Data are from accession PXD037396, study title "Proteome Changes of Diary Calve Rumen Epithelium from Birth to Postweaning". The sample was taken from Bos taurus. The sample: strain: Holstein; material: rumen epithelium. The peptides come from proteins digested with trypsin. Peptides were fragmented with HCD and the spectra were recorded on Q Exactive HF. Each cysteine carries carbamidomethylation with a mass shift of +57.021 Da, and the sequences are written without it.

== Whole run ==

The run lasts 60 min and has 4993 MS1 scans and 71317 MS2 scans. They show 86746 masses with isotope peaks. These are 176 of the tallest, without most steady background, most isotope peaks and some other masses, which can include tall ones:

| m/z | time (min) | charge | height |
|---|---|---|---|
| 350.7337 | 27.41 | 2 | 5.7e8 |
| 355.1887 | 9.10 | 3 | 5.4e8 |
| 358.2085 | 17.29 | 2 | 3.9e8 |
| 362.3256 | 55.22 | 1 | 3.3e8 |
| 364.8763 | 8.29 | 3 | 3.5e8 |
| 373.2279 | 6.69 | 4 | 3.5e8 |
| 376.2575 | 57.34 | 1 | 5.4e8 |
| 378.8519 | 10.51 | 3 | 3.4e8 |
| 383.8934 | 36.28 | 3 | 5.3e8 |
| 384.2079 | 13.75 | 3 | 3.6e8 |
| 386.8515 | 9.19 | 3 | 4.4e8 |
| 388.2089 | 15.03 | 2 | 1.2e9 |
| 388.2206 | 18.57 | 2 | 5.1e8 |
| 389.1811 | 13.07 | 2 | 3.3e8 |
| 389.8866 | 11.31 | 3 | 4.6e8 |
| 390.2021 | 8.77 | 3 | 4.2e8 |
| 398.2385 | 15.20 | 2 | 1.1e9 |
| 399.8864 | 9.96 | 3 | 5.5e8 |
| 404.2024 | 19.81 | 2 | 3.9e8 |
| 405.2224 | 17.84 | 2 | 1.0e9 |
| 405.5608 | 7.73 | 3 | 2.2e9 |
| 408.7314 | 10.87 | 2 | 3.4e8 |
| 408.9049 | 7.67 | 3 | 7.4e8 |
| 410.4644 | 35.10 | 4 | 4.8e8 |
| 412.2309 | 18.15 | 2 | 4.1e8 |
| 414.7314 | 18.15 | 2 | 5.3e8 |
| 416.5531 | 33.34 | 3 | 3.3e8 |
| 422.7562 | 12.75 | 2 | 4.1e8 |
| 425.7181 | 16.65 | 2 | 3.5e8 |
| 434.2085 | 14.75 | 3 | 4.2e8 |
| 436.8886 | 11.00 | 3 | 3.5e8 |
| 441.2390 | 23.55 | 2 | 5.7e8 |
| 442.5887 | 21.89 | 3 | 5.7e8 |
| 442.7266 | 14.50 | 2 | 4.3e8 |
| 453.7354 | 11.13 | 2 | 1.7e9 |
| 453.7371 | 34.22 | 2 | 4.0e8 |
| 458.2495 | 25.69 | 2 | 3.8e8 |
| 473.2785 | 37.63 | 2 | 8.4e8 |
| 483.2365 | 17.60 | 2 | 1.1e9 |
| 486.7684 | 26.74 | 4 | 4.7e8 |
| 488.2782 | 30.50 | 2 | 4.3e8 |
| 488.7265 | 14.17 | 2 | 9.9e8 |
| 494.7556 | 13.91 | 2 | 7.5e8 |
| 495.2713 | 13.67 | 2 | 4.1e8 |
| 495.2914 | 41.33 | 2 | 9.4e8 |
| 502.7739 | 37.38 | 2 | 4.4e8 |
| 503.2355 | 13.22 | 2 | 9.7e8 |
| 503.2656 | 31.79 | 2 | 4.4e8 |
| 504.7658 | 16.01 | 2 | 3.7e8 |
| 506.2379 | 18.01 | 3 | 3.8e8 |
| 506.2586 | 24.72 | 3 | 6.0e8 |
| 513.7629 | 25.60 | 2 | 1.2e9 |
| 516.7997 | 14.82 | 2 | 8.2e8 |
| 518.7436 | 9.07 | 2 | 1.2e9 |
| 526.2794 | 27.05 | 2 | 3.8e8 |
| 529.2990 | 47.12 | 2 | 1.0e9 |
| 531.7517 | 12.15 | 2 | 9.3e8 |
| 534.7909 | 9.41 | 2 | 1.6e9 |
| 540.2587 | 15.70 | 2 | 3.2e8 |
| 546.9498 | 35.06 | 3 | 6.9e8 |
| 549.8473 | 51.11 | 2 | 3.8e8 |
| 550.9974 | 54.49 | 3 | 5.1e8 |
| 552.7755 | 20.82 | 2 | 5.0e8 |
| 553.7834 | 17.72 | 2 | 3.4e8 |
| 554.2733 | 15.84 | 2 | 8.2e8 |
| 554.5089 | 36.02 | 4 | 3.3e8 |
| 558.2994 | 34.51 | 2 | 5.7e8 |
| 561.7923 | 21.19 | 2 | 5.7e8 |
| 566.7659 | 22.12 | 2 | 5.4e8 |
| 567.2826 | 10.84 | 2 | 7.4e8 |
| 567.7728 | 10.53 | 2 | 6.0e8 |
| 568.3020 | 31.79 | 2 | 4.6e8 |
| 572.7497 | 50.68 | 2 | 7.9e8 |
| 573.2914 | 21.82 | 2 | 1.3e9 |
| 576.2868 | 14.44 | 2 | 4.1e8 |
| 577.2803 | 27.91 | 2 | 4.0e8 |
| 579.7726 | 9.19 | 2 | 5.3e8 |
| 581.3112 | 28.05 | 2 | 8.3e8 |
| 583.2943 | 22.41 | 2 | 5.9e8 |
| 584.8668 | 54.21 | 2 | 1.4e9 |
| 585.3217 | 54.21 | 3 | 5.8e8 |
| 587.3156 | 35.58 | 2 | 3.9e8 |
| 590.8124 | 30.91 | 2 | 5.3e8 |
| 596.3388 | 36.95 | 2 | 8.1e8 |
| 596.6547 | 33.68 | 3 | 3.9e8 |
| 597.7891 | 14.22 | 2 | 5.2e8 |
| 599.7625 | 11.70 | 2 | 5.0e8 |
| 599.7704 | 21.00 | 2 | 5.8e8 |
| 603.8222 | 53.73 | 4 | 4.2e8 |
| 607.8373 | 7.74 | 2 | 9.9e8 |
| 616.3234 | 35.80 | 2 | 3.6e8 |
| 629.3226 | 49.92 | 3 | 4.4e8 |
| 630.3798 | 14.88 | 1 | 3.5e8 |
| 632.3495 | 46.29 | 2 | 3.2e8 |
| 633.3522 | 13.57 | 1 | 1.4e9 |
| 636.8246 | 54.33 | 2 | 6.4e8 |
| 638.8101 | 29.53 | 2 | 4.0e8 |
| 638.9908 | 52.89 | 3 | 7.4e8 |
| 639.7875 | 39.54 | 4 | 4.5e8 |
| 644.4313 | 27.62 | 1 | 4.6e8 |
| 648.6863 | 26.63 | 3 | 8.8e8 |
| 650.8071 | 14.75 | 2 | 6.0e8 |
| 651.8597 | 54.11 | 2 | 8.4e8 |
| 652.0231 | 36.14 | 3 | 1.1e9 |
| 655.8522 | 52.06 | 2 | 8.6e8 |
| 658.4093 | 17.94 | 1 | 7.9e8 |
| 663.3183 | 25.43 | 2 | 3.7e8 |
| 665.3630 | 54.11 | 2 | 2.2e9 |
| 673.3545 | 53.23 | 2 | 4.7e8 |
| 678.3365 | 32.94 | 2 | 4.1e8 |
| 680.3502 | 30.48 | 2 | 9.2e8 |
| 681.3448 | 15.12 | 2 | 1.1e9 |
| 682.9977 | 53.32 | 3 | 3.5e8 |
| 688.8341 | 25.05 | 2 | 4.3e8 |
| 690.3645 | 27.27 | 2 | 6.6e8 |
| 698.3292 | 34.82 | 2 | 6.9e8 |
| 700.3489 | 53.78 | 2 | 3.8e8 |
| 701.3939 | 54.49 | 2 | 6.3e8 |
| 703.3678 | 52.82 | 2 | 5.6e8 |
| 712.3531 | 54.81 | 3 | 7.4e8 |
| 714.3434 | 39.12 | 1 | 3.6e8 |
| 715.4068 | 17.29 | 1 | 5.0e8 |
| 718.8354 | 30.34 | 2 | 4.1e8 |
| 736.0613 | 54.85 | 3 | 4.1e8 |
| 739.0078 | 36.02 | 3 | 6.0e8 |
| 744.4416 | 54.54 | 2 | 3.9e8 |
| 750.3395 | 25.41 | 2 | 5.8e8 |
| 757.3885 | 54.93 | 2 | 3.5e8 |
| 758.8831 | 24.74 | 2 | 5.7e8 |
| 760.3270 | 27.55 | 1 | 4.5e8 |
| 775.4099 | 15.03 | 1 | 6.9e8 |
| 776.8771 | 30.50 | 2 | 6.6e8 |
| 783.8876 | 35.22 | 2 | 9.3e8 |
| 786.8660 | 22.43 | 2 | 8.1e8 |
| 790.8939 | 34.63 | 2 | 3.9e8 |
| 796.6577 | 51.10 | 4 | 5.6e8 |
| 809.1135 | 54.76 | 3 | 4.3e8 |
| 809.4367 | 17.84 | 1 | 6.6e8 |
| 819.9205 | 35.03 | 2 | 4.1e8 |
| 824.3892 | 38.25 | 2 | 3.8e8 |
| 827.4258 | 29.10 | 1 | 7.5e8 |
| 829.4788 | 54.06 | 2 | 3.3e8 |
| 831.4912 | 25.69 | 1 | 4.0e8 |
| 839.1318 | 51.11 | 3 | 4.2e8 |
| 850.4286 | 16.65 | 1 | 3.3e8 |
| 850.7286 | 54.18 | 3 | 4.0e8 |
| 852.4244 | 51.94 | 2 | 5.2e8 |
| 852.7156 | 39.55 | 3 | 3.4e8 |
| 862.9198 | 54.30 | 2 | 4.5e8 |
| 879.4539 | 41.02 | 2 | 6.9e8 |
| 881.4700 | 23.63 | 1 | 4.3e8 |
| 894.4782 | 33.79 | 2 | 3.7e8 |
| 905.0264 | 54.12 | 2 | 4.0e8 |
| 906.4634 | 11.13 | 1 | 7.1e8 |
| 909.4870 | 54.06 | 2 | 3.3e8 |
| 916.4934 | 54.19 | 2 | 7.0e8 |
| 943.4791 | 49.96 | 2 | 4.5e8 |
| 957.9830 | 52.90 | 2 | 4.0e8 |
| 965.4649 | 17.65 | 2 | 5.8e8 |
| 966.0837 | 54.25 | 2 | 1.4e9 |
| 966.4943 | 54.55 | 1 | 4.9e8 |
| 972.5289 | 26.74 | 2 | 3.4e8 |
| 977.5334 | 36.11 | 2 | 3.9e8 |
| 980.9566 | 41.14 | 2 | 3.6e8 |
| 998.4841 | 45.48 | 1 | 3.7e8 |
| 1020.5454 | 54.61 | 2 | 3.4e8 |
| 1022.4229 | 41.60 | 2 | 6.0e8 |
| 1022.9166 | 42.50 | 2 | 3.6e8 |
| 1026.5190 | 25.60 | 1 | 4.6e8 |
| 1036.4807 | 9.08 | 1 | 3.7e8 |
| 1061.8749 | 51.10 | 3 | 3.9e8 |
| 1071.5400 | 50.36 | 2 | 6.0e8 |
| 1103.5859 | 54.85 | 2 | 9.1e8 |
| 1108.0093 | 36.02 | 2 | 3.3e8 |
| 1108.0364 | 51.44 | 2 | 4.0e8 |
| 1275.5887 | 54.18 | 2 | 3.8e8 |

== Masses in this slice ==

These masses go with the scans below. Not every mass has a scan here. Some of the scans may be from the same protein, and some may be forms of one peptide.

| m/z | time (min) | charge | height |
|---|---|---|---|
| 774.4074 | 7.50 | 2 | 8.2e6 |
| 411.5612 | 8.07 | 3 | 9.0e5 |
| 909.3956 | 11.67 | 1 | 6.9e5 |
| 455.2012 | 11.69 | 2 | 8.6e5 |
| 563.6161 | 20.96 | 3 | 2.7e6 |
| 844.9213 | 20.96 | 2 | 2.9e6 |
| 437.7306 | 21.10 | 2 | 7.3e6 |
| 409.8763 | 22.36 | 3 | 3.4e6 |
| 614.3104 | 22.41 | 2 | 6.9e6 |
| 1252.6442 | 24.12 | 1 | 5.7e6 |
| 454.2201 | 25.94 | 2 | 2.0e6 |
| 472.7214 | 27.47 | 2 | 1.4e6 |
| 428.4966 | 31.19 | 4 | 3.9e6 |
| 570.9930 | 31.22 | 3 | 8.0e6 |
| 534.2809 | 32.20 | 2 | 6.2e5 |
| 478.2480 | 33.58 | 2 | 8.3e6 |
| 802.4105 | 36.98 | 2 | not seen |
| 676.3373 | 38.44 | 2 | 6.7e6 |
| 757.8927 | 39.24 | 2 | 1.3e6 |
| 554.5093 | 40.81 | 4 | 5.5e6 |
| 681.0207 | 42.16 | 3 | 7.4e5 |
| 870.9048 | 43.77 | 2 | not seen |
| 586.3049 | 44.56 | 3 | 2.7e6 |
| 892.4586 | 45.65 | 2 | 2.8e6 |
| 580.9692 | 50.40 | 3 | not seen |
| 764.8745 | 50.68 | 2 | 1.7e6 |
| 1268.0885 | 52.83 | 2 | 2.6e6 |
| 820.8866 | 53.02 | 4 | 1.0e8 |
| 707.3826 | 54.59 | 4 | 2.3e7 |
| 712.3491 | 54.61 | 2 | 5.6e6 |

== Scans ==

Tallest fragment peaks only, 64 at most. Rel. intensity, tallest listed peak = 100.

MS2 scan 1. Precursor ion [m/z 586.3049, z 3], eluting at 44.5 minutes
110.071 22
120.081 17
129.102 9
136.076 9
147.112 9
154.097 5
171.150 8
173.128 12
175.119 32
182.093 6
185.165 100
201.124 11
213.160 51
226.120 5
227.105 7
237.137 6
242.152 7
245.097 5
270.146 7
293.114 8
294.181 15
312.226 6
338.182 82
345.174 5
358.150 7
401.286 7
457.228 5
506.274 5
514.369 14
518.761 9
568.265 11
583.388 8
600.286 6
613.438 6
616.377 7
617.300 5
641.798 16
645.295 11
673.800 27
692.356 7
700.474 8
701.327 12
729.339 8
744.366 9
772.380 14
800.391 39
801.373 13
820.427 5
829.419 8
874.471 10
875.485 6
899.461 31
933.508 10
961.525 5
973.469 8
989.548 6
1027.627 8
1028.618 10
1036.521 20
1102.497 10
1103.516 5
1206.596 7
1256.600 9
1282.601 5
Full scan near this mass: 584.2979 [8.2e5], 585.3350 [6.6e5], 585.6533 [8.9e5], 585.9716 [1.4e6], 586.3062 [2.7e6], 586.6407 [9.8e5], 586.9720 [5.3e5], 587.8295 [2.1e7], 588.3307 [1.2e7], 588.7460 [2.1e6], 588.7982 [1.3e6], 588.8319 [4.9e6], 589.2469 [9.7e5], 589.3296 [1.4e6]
Best candidate: VLVVPM[+15.9949]EGSHWLSMR 90%
Protein: UDP-glucuronosyltransferase (UGT1A6, F6RHS8)
Labelled peaks:
110.071	imm. H
175.119	y1
185.165	a2
213.160	b2
312.226	b3
506.274	y4
617.300	b11-18^2+
641.798	y11-64^2+
673.800	y11^2+
692.356	y5
829.419	y6
973.469	y8
1102.497	y9
1282.601	y11-64
Likely interfering peptide: VLSSLGYHVVTFDYR/3 at m/z 585.97, with y2 338.182, y5 701.327, y6 800.391, y7 899.461, y8 1036.521, y10 1256.600

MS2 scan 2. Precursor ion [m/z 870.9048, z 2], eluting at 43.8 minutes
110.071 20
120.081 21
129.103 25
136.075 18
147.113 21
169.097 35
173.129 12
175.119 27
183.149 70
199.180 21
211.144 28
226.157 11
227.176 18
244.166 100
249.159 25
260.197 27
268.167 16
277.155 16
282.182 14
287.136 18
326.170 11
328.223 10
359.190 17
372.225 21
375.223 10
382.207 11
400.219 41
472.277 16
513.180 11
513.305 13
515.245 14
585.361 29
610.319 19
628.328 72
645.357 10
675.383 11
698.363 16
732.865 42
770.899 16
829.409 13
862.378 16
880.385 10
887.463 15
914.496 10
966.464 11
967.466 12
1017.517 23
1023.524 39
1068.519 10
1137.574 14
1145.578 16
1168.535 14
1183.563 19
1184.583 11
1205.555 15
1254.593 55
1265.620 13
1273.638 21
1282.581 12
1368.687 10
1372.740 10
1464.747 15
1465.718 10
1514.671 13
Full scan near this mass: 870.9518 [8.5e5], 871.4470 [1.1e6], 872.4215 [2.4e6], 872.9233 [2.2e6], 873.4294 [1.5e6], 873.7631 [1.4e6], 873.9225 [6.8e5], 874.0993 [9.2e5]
Best candidate: LLTMNSDHMTFFQR 90%
Protein: a variant or close relative of UDP-glucuronosyltransferase (UGT1A6, F6RHS8)
Labelled peaks:
110.071	imm. H
120.081	imm. F
175.119	y1
199.180	a2
227.176	b2
328.223	b3
698.363	y5
829.409	y6
966.464	y7
967.466	y7 iso1
1168.535	y9
1282.581	y10
1514.671	y12
Likely interfering peptide: SLPAVQQGSLDEDLIR/2 at m/z 870.96, with y5 645.357, y9 1017.517, y10 1145.578, y11 1273.638

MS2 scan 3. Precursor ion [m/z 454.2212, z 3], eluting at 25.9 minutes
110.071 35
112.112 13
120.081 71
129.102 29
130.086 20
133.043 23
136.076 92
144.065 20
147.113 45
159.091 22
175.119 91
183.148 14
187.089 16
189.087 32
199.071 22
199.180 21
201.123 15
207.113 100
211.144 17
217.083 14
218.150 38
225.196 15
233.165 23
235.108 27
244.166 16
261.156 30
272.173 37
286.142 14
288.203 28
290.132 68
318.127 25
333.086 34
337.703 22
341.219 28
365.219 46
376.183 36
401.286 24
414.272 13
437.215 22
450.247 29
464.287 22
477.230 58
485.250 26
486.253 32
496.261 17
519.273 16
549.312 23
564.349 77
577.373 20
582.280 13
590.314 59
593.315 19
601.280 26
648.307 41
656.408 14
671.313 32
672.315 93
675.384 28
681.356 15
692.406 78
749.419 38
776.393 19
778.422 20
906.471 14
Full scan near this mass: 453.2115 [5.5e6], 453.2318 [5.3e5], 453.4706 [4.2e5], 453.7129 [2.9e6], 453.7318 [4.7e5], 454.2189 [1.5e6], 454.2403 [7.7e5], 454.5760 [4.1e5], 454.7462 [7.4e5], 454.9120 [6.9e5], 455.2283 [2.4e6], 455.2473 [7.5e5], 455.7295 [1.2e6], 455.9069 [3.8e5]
Best candidate: none found

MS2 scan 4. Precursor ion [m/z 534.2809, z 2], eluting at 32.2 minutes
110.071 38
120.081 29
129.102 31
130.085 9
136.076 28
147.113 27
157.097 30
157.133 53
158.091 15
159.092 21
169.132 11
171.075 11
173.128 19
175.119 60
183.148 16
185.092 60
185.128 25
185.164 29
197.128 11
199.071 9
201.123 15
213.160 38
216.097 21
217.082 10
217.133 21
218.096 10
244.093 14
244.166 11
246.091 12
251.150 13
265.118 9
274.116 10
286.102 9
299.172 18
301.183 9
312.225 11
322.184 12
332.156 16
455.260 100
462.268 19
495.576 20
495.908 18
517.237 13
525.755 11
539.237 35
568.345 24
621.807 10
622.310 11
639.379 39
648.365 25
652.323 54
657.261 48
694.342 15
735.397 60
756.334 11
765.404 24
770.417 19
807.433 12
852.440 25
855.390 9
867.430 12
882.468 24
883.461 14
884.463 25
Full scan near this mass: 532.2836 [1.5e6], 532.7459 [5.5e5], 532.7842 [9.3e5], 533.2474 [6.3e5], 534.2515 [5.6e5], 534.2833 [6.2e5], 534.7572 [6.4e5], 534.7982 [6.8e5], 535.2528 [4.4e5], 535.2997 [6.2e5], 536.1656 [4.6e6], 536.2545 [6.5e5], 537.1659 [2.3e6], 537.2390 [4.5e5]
Best candidate: VLVVPMEGSH 45%
Protein: UDP-glucuronosyltransferase (UGT1A6, F6RHS8), if the peptide is right
Labelled peaks:
110.071	imm. H
185.164	a2
213.160	b2
312.225	b3
525.755	prec-17^2+
639.379	b6
657.261	y6
756.334	y7
807.433	b8-18
855.390	y8

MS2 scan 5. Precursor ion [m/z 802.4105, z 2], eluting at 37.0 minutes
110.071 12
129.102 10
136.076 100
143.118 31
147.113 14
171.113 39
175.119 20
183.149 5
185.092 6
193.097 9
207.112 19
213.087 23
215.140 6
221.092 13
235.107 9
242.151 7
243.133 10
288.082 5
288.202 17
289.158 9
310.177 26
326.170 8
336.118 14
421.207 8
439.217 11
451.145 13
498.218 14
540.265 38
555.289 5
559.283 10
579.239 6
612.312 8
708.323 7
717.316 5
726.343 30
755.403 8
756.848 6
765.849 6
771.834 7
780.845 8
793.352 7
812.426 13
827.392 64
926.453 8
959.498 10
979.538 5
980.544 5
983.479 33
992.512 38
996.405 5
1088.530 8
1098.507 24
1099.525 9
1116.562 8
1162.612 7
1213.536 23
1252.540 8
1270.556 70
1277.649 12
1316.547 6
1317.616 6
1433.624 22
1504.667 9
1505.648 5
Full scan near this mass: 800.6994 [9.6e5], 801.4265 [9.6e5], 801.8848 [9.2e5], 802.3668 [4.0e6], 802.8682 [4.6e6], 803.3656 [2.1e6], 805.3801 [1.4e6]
Best candidate: VPEDGVQLTEKMTR isolated at M+1 50%
Protein: Ciliosis and planar polarity effector complex subunit 1 (CPLANE1, F1MRT7), if the peptide is right
Labelled peaks:
175.119	y1
326.170	b3
498.218	b5
708.323	b7-17
1162.612	y10
1277.649	y11

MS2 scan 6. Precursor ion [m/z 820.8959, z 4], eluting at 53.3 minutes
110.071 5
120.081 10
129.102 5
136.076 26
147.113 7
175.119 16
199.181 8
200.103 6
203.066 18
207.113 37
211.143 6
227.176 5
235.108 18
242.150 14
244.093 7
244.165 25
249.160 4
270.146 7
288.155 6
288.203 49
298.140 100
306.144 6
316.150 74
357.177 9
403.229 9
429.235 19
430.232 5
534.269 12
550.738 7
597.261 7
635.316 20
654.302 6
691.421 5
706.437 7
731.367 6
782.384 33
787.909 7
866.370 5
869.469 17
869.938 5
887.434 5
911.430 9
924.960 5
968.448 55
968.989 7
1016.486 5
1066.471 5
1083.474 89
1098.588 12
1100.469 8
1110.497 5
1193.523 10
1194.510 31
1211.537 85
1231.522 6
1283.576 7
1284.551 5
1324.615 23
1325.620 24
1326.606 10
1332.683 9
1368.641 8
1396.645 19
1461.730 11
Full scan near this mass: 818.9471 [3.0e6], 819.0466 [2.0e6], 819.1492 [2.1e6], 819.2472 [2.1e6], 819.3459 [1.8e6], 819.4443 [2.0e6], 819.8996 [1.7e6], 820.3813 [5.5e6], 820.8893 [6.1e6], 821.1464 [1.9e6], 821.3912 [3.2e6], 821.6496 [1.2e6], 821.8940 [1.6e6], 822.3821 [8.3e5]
Best candidate: AYAANSHQEQMLAQYIESFTQGSIEAHKK 90%
Protein: Dipeptidyl peptidase 3 (DPP3, A0AAA9T7D8)
Labelled peaks:
110.071	imm. H
120.081	imm. F
129.102	y1-18
136.076	imm. Y
147.113	y1
207.113	a2
235.108	b2
306.144	b3
550.738	b10^2+
731.367	y13^2+
787.909	y14^2+
869.469	y8
924.960	y16-17^2+
968.989	y17^2+
1083.474	b19-17^2+
1098.588	y10
1100.469	b10
1231.522	b11
1332.683	y12
1461.730	y13
Likely interfering peptide: DSLLQDGEFTMDLR/2 at m/z 820.38, with y1 175.119, b2 203.066, y2 288.203, b3 316.150, y3 403.229, b4 429.235, y4 534.269, y5 635.316, y6 782.384, y7 911.430, y8 968.448, y10 1211.537, y11 1324.615

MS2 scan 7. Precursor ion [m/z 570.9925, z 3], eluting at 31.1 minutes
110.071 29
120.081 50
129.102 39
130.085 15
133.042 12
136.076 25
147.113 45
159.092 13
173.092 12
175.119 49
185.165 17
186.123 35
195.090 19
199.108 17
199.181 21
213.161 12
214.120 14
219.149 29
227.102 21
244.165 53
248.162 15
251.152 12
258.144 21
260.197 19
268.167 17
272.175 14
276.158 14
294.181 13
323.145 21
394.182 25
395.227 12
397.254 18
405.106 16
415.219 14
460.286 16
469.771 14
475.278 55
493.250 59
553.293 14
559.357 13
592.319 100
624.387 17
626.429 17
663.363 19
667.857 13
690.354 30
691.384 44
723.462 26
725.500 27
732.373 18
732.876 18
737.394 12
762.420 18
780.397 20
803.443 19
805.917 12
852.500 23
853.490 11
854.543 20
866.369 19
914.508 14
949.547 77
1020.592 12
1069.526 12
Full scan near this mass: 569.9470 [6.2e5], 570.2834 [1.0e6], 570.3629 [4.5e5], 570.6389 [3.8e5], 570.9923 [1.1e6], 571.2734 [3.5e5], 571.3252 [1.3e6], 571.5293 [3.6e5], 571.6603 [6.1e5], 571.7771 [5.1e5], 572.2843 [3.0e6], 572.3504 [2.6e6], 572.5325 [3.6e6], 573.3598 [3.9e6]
Best candidate: GHQAVVVAPEVNLHIK 99%
Protein: UDP-glucuronosyltransferase (UGT1A6, F6RHS8)
Labelled peaks:
110.071	imm. H
129.102	y1-18
130.085	y1-17
147.113	y1
186.123	int(VN-28)
195.090	b2
199.108	int(PE-28)
214.120	int(VN)
227.102	int(PE)
251.152	int(LH)
260.197	y2
268.167	int(VAP)
323.145	b3
394.182	b4
397.254	y3
475.278	y8^2+
493.250	b5
592.319	b6
624.387	y5
690.354	int(PEVNLH)
691.384	b7
723.462	y6
762.420	b8
852.500	y7
949.547	y8
1020.592	y9

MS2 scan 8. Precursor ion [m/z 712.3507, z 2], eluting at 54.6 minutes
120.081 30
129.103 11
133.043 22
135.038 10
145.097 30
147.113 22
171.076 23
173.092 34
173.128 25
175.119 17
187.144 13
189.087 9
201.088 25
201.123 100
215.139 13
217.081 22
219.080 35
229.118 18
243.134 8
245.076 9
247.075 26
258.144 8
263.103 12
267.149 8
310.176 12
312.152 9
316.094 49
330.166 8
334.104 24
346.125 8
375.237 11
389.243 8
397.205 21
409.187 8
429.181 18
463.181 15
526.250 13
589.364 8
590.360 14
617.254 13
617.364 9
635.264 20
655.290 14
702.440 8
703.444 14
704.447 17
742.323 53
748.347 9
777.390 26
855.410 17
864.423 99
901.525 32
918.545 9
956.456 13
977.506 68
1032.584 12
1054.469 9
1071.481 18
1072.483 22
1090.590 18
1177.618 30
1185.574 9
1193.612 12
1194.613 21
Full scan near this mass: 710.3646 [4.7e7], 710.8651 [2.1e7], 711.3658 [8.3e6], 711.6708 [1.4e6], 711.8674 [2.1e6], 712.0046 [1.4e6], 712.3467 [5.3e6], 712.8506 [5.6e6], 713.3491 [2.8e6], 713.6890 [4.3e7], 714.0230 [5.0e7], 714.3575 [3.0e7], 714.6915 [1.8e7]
Best candidate: DMSLLSCLESLR 99%
Protein: Diaphanous related formin 1 (DIAPH1, A0ABI0NVG4)
Labelled peaks:
133.043	imm. C(cam)
175.119	y1
219.080	a2
247.075	b2
312.152	int(LES-18)
316.094	b3-18
330.166	int(LES)
334.104	b3
375.237	y3
429.181	b4-18
617.364	y5
777.390	y6
864.423	y7
977.506	y8
1090.590	y9
1177.618	y10

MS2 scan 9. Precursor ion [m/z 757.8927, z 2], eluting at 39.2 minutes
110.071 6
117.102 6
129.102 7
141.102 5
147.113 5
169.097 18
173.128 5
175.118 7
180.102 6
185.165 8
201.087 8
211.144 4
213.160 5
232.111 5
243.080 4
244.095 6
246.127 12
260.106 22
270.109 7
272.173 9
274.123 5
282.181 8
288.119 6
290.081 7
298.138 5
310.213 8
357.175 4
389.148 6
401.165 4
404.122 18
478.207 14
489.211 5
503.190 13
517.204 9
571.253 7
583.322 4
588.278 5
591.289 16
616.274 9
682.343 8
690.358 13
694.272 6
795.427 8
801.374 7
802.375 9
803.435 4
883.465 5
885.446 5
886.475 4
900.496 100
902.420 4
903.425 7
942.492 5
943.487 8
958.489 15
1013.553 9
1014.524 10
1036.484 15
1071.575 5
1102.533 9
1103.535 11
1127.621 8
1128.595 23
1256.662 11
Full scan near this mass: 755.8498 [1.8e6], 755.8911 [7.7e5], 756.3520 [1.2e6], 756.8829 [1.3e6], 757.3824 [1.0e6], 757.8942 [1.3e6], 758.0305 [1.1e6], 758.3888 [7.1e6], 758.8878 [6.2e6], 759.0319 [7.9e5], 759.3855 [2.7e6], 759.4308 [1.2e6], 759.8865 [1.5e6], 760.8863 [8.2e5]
Best candidate: AESVGLYLCLHPR 99%
Protein: Dipeptidyl peptidase 3 (DPP3, A0AAA9T7D8)
Labelled peaks:
110.071	imm. H
175.118	y1
201.087	b2
270.109	b3-18
272.173	y2
288.119	b3
682.343	y5
795.427	y6
958.489	y7
1071.575	y8
1128.595	y9

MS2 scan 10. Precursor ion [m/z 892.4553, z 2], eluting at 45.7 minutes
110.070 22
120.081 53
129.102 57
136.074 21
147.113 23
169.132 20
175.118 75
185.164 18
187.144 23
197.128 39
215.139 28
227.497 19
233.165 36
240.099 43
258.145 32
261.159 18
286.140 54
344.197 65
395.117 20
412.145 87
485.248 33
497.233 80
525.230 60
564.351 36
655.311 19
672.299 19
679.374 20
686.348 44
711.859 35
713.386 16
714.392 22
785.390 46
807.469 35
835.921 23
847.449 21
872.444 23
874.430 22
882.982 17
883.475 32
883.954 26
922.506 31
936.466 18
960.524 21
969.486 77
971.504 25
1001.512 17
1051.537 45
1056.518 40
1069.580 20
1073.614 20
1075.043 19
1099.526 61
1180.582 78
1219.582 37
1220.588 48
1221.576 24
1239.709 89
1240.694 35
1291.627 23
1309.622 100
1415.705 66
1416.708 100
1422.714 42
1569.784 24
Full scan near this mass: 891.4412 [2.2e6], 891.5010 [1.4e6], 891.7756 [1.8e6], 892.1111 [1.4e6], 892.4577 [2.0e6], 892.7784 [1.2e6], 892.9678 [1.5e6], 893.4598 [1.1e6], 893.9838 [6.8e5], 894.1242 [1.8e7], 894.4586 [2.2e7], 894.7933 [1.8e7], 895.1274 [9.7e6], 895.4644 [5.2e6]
Best candidate: LTFLEEEDKDLYIR 99%
Protein: Dipeptidyl peptidase 3 (DPP3, A0AAA9T7D8)
Labelled peaks:
120.081	imm. F
136.074	imm. Y
175.118	y1
187.144	a2
197.128	b2-18
215.139	b2
344.197	b3-18
564.351	y4
655.311	y10^2+
679.374	y5
711.859	y11^2+
785.390	y12^2+
807.469	y6
835.921	y13^2+
883.954	prec-17^2+
922.506	y7
1051.537	y8
1180.582	y9
1220.588	b10
1291.627	y10-18
1309.622	y10
1422.714	y11
1569.784	y12

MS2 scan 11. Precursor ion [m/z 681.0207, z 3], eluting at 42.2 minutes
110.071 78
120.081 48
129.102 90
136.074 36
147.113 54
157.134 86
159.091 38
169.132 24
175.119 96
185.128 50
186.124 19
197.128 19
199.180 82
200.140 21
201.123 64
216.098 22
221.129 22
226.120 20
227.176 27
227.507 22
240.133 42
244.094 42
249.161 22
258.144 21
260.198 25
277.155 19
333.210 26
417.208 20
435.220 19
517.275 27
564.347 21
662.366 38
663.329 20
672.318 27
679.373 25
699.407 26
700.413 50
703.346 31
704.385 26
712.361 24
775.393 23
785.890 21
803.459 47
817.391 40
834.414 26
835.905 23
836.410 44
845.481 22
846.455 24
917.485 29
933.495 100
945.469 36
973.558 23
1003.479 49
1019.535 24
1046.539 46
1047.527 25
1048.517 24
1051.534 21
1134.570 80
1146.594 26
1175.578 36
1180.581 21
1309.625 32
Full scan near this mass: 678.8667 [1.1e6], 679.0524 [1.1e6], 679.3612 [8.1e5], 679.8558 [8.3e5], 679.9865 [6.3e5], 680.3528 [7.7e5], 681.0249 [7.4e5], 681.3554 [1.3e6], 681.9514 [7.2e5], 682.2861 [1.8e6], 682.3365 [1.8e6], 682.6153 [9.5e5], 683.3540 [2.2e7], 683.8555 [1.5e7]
Relative to scan 10, the neutral mass is about 257.14 Da heavier. Recurring here: that scan's y1, y4, y5, y8, y9, y10 and y13^2+.
Best candidate: EKLTFLEEEDKDLYIR 99%
Protein: Dipeptidyl peptidase 3 (DPP3, A0AAA9T7D8)
Labelled peaks:
120.081	imm. F
136.074	imm. Y
175.119	y1
240.133	b2-18
258.144	b2
517.275	y8-18^2+
564.347	y4
679.373	y5
703.346	y11-17^2+
835.905	y13^2+
836.410	y13^2+ iso1
1051.534	y8
1180.581	y9
1309.625	y10
Likely interfering peptide: ALEEANTELELK/2 at m/z 680.35, with y1 147.113, b2 185.128, y2 260.198, y7 846.455, y8 917.485, y9 1046.539, y10 1175.578

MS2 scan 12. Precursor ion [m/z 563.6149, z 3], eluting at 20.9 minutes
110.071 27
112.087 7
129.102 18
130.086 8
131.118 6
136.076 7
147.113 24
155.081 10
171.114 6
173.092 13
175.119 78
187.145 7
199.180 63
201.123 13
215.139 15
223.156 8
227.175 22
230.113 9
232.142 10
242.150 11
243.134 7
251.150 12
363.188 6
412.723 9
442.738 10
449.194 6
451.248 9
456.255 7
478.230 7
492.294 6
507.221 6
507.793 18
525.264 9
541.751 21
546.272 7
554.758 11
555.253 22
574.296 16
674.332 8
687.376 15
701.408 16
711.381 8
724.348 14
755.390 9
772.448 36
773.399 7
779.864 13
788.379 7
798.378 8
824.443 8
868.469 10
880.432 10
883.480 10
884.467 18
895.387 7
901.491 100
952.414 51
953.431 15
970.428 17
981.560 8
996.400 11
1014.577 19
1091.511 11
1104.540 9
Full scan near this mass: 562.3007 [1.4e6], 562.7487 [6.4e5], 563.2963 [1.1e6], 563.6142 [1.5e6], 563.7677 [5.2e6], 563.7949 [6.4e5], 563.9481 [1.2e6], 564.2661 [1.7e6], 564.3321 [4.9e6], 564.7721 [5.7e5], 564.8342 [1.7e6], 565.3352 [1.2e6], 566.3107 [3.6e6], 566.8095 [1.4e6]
Best candidate: LQDIQGEKDALDSEK 90%
Protein: Diaphanous related formin 1 (DIAPH1, A0ABI0NVG4)
Labelled peaks:
129.102	y1-18
130.086	y1-17
147.113	y1
173.092	y3-18^2+
242.150	b2
363.188	y3
724.348	y13^2+
779.864	y14-17^2+
788.379	y14^2+
Likely interfering peptide: LLEAGRPMIK/2 at m/z 564.33, with b2 227.175, y7 772.448, b8 868.469, y8 901.491, b9 981.560, y9 1014.577

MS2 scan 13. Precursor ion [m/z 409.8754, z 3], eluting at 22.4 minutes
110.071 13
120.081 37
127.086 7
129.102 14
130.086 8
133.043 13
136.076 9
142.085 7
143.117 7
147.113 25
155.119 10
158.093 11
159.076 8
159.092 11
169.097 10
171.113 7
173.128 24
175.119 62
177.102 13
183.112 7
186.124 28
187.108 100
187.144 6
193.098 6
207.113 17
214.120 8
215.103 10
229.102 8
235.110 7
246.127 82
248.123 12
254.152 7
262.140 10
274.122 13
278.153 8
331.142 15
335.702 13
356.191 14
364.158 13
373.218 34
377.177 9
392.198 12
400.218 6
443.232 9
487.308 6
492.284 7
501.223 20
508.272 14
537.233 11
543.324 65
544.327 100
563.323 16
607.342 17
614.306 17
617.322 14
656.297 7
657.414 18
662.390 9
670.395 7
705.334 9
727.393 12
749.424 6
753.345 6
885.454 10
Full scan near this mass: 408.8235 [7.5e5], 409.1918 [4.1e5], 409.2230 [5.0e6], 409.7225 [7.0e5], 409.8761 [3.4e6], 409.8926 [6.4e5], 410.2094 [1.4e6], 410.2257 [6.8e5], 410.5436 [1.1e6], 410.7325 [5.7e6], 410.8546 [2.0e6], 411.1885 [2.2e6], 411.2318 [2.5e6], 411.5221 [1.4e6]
Best candidate: DVGAGTLLHGCK 99%
Protein: Cytosolic non-specific dipeptidase (CNDP2, Q3ZC84)
Labelled peaks:
110.071	imm. H
129.102	y1-18
130.086	y1-17
133.043	imm. C(cam)
147.113	y1
187.108	a2
215.103	b2
364.158	y3
443.232	y8^2+
501.223	b6
614.306	b7
727.393	b8
885.454	y8

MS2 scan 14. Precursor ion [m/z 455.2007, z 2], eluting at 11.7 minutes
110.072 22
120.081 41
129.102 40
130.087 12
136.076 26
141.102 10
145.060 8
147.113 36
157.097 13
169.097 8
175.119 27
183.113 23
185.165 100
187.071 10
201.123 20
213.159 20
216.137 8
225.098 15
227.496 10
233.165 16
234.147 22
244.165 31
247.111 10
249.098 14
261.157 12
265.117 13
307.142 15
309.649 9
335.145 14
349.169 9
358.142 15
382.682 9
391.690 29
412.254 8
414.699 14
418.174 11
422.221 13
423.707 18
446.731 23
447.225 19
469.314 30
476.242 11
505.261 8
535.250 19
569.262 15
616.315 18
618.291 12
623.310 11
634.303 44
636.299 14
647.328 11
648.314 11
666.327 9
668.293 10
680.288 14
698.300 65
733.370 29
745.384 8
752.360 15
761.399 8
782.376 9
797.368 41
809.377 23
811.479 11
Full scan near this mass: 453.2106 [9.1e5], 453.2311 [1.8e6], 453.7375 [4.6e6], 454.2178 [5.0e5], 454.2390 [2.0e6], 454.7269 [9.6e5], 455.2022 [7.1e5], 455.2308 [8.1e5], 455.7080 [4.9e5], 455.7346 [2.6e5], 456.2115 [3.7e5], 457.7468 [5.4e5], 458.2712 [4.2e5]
Best candidate: SGETWDSK 90%
Protein: Dipeptidyl peptidase 3 (DPP3, A0AAA9T7D8)
Labelled peaks:
129.102	y1-18
130.087	y1-17
145.060	b2
147.113	y1
216.137	y2-18
234.147	y2
309.649	y5-18^2+
349.169	y3
535.250	y4
618.291	y5-18
636.299	y5

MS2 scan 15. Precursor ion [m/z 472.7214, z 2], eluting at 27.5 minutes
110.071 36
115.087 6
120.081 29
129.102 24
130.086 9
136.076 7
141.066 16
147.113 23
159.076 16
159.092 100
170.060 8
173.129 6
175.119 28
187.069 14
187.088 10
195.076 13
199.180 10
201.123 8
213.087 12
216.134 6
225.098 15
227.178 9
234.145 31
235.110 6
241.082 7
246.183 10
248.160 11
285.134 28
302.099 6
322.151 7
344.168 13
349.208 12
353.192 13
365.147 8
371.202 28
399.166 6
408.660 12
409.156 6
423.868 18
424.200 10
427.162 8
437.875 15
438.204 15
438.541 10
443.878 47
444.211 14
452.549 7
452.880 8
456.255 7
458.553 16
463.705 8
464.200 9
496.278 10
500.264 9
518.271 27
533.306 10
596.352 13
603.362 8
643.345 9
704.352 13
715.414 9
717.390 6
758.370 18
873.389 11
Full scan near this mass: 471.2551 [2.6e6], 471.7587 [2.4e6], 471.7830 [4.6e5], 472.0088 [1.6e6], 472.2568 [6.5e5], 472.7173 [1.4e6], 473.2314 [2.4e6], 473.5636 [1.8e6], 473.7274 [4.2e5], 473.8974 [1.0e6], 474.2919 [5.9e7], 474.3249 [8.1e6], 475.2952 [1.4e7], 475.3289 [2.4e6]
Best candidate: ADDFFTTK 99%
Protein: a variant or close relative of UDP-glucuronosyltransferase (UGT1A6, F6RHS8)
Labelled peaks:
120.081	imm. F
129.102	y1-18
130.086	y1-17
147.113	y1
159.076	a2
187.069	b2
248.160	y2
302.099	b3
349.208	y3
464.200	prec-17^2+
496.278	y4
643.345	y5
758.370	y6
873.389	y7

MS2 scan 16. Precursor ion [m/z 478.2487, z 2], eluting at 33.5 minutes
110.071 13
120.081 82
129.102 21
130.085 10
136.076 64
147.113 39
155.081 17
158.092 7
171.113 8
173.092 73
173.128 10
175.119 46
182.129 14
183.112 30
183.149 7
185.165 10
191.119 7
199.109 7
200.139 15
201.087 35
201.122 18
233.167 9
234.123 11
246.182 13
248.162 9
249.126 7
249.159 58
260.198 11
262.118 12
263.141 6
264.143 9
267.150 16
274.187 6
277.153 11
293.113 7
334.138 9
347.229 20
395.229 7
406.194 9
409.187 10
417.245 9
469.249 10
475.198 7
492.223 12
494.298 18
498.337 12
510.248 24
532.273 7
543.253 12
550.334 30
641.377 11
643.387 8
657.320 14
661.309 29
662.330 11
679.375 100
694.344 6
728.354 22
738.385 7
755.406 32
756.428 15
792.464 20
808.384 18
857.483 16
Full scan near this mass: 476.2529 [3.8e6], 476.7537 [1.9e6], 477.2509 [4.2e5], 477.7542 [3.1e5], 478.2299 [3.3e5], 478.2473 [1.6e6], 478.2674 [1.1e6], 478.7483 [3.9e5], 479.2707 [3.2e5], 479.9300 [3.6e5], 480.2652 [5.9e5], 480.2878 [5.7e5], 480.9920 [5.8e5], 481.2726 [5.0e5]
Best candidate: AENFFTVK 99%
Protein: UDP-glucuronosyltransferase (UGT1A6, F6RHS8)
Labelled peaks:
120.081	imm. F
129.102	y1-18
130.085	y1-17
147.113	y1
173.092	a2
201.087	b2
246.182	y2
347.229	y3
409.187	int(NFF)
494.298	y4
738.385	y6-17
755.406	y6

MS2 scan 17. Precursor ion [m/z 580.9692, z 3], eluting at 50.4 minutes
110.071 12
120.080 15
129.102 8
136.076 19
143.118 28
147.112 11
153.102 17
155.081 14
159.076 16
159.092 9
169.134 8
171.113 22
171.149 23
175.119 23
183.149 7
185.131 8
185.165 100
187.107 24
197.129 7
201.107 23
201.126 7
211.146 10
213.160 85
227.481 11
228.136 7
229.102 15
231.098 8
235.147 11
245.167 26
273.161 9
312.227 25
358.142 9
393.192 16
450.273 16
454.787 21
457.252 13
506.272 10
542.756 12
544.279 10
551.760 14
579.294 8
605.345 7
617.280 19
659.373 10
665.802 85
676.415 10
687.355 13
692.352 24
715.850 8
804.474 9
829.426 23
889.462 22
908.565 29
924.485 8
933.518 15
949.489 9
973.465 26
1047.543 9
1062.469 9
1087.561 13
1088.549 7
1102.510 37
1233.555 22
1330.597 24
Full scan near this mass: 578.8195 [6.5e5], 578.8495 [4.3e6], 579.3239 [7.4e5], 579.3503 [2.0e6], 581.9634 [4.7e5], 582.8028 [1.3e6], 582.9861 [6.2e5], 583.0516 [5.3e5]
Compared with scan 1, this peptide measures about 16.01 Da lighter. The peaks in common include that scan's b2, b3, y1, y4, y5, y6, y8 and y9. Shifted by that mass, divided by the ion's charge: that scan's y11^2+ to 665.802.
Best candidate: VLVVPMEGSHWLSMR 99%
Protein: UDP-glucuronosyltransferase (UGT1A6, F6RHS8)
Labelled peaks:
110.071	imm. H
159.092	imm. W
169.134	int(VP-28)
175.119	y1
185.165	a2
197.129	int(VP)
201.107	int(PM-28)
213.160	b2
229.102	int(PM)
312.227	b3
358.142	int(PME)
393.192	y3
506.272	y4
542.756	y9-18^2+
551.760	y9^2+
617.280	y10^2+
665.802	y11^2+
692.352	y5
829.426	y6
973.465	y8
1102.510	y9
1233.555	y10
1330.597	y11

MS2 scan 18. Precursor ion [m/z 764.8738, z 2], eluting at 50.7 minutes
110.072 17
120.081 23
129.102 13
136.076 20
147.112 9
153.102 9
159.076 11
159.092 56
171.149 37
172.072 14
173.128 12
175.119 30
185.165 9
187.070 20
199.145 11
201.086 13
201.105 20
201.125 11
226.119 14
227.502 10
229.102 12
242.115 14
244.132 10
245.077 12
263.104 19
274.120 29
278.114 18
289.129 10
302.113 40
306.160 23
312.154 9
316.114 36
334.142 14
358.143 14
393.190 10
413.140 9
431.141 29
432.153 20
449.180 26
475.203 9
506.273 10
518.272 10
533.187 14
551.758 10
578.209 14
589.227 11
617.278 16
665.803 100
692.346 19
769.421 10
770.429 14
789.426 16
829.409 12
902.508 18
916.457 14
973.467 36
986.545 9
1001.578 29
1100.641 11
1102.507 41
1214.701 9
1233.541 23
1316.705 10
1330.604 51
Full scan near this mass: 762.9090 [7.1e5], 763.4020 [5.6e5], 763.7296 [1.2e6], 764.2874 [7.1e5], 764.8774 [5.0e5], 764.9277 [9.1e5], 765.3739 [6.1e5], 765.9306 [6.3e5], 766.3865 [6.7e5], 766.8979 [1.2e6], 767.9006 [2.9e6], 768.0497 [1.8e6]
Compared with scan 17, this peptide measures about 212.15 Da lighter. The peaks in common include that scan's y6, y8, y9, y9^2+, y10, y10^2+, y11 and y11^2+.
Best candidate: VVPMEGSHWLSMR 99%
Protein: UDP-glucuronosyltransferase (UGT1A6, F6RHS8)
Labelled peaks:
110.072	imm. H
159.076	int(EG-28)
159.092	imm. W
171.149	a2
173.128	int(LS-28)
175.119	y1
187.070	int(EG)
199.145	b2
201.105	int(PM-28)
201.125	int(LS)
229.102	int(PM)
289.129	y2-17
306.160	y2
358.143	int(PME)
393.190	y3
506.273	y4
551.758	y9^2+
617.278	y10^2+
665.803	y11^2+
692.346	y5
829.409	y6
916.457	y7
973.467	y8
1102.507	y9
1233.541	y10
1330.604	y11

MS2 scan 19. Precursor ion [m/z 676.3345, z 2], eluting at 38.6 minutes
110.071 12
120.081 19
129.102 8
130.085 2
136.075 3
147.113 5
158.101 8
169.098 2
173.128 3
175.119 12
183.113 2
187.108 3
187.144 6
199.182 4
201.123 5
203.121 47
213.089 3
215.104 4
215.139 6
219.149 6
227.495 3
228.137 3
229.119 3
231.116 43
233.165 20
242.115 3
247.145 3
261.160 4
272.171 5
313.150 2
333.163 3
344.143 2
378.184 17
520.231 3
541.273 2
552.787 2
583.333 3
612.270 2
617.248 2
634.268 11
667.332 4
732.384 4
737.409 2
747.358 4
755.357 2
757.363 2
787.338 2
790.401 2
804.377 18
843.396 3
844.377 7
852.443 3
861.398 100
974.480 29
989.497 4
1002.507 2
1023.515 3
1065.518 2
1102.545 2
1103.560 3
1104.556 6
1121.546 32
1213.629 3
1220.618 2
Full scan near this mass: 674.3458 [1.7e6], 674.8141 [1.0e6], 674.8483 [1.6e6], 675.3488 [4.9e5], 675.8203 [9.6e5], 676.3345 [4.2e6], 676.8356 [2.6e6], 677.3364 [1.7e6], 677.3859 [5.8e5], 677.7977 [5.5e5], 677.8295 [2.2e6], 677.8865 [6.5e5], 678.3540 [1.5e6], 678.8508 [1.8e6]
Best candidate: MVFIGGINCANR 99%
Protein: UDP-glucuronosyltransferase (UGT1A6, F6RHS8)
Labelled peaks:
120.081	imm. F
175.119	y1
203.121	a2
219.149	int(VF-28)
231.116	b2
233.165	int(FI-28)
247.145	int(VF)
261.160	int(FI)
378.184	b3
520.231	y4
617.248	y5-17
634.268	y5
667.332	prec-18^2+
747.358	y6
804.377	y7
844.377	y8-17
861.398	y8
974.480	y9
1121.546	y10
1220.618	y11

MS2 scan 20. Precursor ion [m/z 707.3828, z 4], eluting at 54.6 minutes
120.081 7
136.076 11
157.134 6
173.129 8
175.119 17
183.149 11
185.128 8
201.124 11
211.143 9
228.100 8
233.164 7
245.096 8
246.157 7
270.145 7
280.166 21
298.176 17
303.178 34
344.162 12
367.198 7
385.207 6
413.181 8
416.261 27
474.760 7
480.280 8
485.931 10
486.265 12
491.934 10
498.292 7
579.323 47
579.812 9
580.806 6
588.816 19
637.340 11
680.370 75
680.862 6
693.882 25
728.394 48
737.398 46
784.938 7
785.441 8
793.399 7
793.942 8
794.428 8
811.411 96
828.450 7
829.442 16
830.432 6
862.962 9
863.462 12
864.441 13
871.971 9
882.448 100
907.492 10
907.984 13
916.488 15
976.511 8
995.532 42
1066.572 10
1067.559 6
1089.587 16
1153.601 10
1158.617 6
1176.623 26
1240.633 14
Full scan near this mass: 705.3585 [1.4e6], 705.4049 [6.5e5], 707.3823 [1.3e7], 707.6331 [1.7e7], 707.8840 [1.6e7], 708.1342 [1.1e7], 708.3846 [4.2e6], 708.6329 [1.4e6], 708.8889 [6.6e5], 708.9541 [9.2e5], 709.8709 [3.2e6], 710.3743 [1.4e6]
Best candidate: KSEKENIFLSPLSISSALAMTYLGAR 75%
Labelled peaks:
120.081	imm. F
136.076	imm. Y
157.134	int(AL-28)
173.129	int(LS-28)
175.119	y1
183.149	int(PL-28)
185.128	int(AL)
201.124	int(LS)
211.143	int(PL)
246.157	y2
280.166	int(LSP-18)
298.176	int(LSP)
303.178	y3
385.207	int(SPLS)
416.261	y4
491.934	b13^3+
498.292	int(PLSIS)
579.323	y5
579.812	b10-18^2+
588.816	b10^2+
637.340	b11^2+
680.370	y6
693.882	b12^2+
728.394	b13-18^2+
737.398	b13^2+
784.938	b14-18^2+
785.441	b14-18^2+ iso1
793.399	y7-18
793.942	b14^2+
811.411	y7
828.450	b15-18^2+
829.442	b7
864.441	y8-18
871.971	b16-18^2+
882.448	y8
907.492	b17-18^2+
907.984	b17-17^2+
916.488	b17^2+
976.511	b8
995.532	y9
1066.572	y10
1089.587	b9
1153.601	y11
1158.617	b10-18
1176.623	b10
1240.633	y12

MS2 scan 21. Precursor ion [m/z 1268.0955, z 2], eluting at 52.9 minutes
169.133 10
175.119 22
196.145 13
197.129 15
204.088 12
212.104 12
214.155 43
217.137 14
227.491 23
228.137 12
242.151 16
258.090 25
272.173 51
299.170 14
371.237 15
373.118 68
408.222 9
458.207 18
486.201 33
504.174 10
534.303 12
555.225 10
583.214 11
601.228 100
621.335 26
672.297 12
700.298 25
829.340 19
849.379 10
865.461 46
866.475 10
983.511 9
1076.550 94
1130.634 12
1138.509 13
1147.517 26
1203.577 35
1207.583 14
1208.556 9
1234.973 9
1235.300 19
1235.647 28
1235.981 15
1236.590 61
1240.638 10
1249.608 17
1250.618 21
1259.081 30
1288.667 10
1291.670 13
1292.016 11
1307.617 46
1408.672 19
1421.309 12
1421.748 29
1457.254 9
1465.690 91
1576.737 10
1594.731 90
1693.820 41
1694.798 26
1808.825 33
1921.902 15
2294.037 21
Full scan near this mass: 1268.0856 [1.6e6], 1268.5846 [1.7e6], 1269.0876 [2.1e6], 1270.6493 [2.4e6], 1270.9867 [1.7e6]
Best candidate: QIPCDLDVEGTACPNPFSYVPR 90%
Protein: UDP-glucuronosyltransferase (UGT1A6, F6RHS8)
Labelled peaks:
169.133	int(VP-28)
175.119	y1
197.129	int(VP)
212.104	int(PN)
214.155	a2
242.151	b2
258.090	int(PC)
272.173	y2
371.237	y3
373.118	int(PCD)
486.201	int(IPCD)
504.174	int(CDLD)
534.303	y4
601.228	int(PCDLD)
621.335	y5
700.298	int(PCDLDV)
865.461	y7
1076.550	y9
1138.509	y20-18^2+
1147.517	y20^2+
1236.590	y10
1259.081	prec-18^2+
1307.617	y11
1408.672	y12
1465.690	y13
1576.737	y14-18
1594.731	y14
1693.820	y15
1808.825	y16
1921.902	y17
2294.037	y20

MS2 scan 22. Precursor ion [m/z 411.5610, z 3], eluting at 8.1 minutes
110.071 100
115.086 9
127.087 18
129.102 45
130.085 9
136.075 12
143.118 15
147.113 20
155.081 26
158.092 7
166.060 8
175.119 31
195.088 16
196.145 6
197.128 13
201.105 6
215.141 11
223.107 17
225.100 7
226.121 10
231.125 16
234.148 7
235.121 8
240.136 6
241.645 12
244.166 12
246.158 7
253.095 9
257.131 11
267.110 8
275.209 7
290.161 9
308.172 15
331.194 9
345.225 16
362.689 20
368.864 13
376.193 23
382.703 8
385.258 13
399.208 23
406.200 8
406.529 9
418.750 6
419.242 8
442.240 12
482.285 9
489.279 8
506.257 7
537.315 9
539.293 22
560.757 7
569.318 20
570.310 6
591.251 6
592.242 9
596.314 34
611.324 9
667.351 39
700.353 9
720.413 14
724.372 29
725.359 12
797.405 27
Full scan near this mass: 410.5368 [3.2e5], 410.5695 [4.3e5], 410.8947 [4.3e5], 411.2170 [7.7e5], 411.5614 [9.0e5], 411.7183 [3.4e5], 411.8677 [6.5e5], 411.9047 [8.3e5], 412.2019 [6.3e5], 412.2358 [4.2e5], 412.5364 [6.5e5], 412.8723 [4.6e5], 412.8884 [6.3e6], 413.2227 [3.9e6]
Best candidate: KHGIPMSHVAR 99%
Protein: Low molecular weight phosphotyrosine protein phosphatase (ACP1, H9GW34)
Labelled peaks:
110.071	imm. H
158.092	y1-17
175.119	y1
241.645	y4^2+
246.158	y2
308.172	int(HGI)
345.225	y3
368.864	y10^3+
376.193	b7^2+
399.208	y7^2+
419.242	b4-17
482.285	y4
569.318	y5
700.353	y6
797.405	y7

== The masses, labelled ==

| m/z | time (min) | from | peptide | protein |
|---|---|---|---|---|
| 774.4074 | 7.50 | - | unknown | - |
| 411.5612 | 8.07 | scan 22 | KHGIPMSHVAR | ACP1 |
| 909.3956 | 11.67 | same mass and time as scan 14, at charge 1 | SGETWDSK | DPP3 |
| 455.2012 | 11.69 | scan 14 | SGETWDSK | DPP3 |
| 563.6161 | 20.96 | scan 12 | LQDIQGEKDALDSEK | DIAPH1 |
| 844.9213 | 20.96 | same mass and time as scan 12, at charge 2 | LQDIQGEKDALDSEK | DIAPH1 |
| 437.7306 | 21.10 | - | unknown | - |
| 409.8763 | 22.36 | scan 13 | DVGAGTLLHGCK | CNDP2 |
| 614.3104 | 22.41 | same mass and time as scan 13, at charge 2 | DVGAGTLLHGCK | CNDP2 |
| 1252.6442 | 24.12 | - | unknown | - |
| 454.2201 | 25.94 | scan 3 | unknown | - |
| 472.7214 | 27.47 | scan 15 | ADDFFTTK | a variant or close relative of UGT1A6 |
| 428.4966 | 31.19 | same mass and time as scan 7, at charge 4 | GHQAVVVAPEVNLHIK | UGT1A6 |
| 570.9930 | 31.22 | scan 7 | GHQAVVVAPEVNLHIK | UGT1A6 |
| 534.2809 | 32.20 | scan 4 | VLVVPMEGSH (only a guess) | UGT1A6, if the peptide is right |
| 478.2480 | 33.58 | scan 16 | AENFFTVK | UGT1A6 |
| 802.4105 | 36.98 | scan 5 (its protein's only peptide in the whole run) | VPEDGVQLTEKMTR isolated at M+1 (uncertain) | CPLANE1, if the peptide is right (rests on one peptide) |
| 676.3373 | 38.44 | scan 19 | MVFIGGINCANR | UGT1A6 |
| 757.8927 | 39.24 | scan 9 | AESVGLYLCLHPR | DPP3 |
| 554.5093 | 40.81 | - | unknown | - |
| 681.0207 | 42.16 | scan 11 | EKLTFLEEEDKDLYIR | DPP3 |
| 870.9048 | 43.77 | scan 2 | LLTMNSDHMTFFQR | a variant or close relative of UGT1A6 |
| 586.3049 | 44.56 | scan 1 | VLVVPM[+15.9949]EGSHWLSMR | UGT1A6 |
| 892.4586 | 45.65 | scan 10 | LTFLEEEDKDLYIR | DPP3 |
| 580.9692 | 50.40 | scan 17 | VLVVPMEGSHWLSMR | UGT1A6 |
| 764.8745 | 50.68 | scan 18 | VVPMEGSHWLSMR | UGT1A6 |
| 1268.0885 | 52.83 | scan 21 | QIPCDLDVEGTACPNPFSYVPR | UGT1A6 |
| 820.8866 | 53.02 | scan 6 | AYAANSHQEQMLAQYIESFTQGSIEAHKK | DPP3 |
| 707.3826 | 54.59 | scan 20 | KSEKENIFLSPLSISSALAMTYLGAR (uncertain) | - |
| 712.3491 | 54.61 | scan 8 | DMSLLSCLESLR | DIAPH1 |

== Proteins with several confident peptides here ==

- Scans 1, 2, 7, 15, 16, 17, 18, 19 and 21: 8 peptides of UDP-glucuronosyltransferase (UGT1A6, F6RHS8) or of its close relatives. Scan 4 may belong here too.
- Scans 6, 9, 10, 11 and 14: 5 peptides of Dipeptidyl peptidase 3 (DPP3, A0AAA9T7D8). These scans cover residues 287-315, 442-457, 511-518 and 531-543 of its 750 residues.
- Scans 8 and 12: 2 peptides of Diaphanous related formin 1 (DIAPH1, A0ABI0NVG4). These scans cover residues 158-169 and 512-526 of its 837 residues.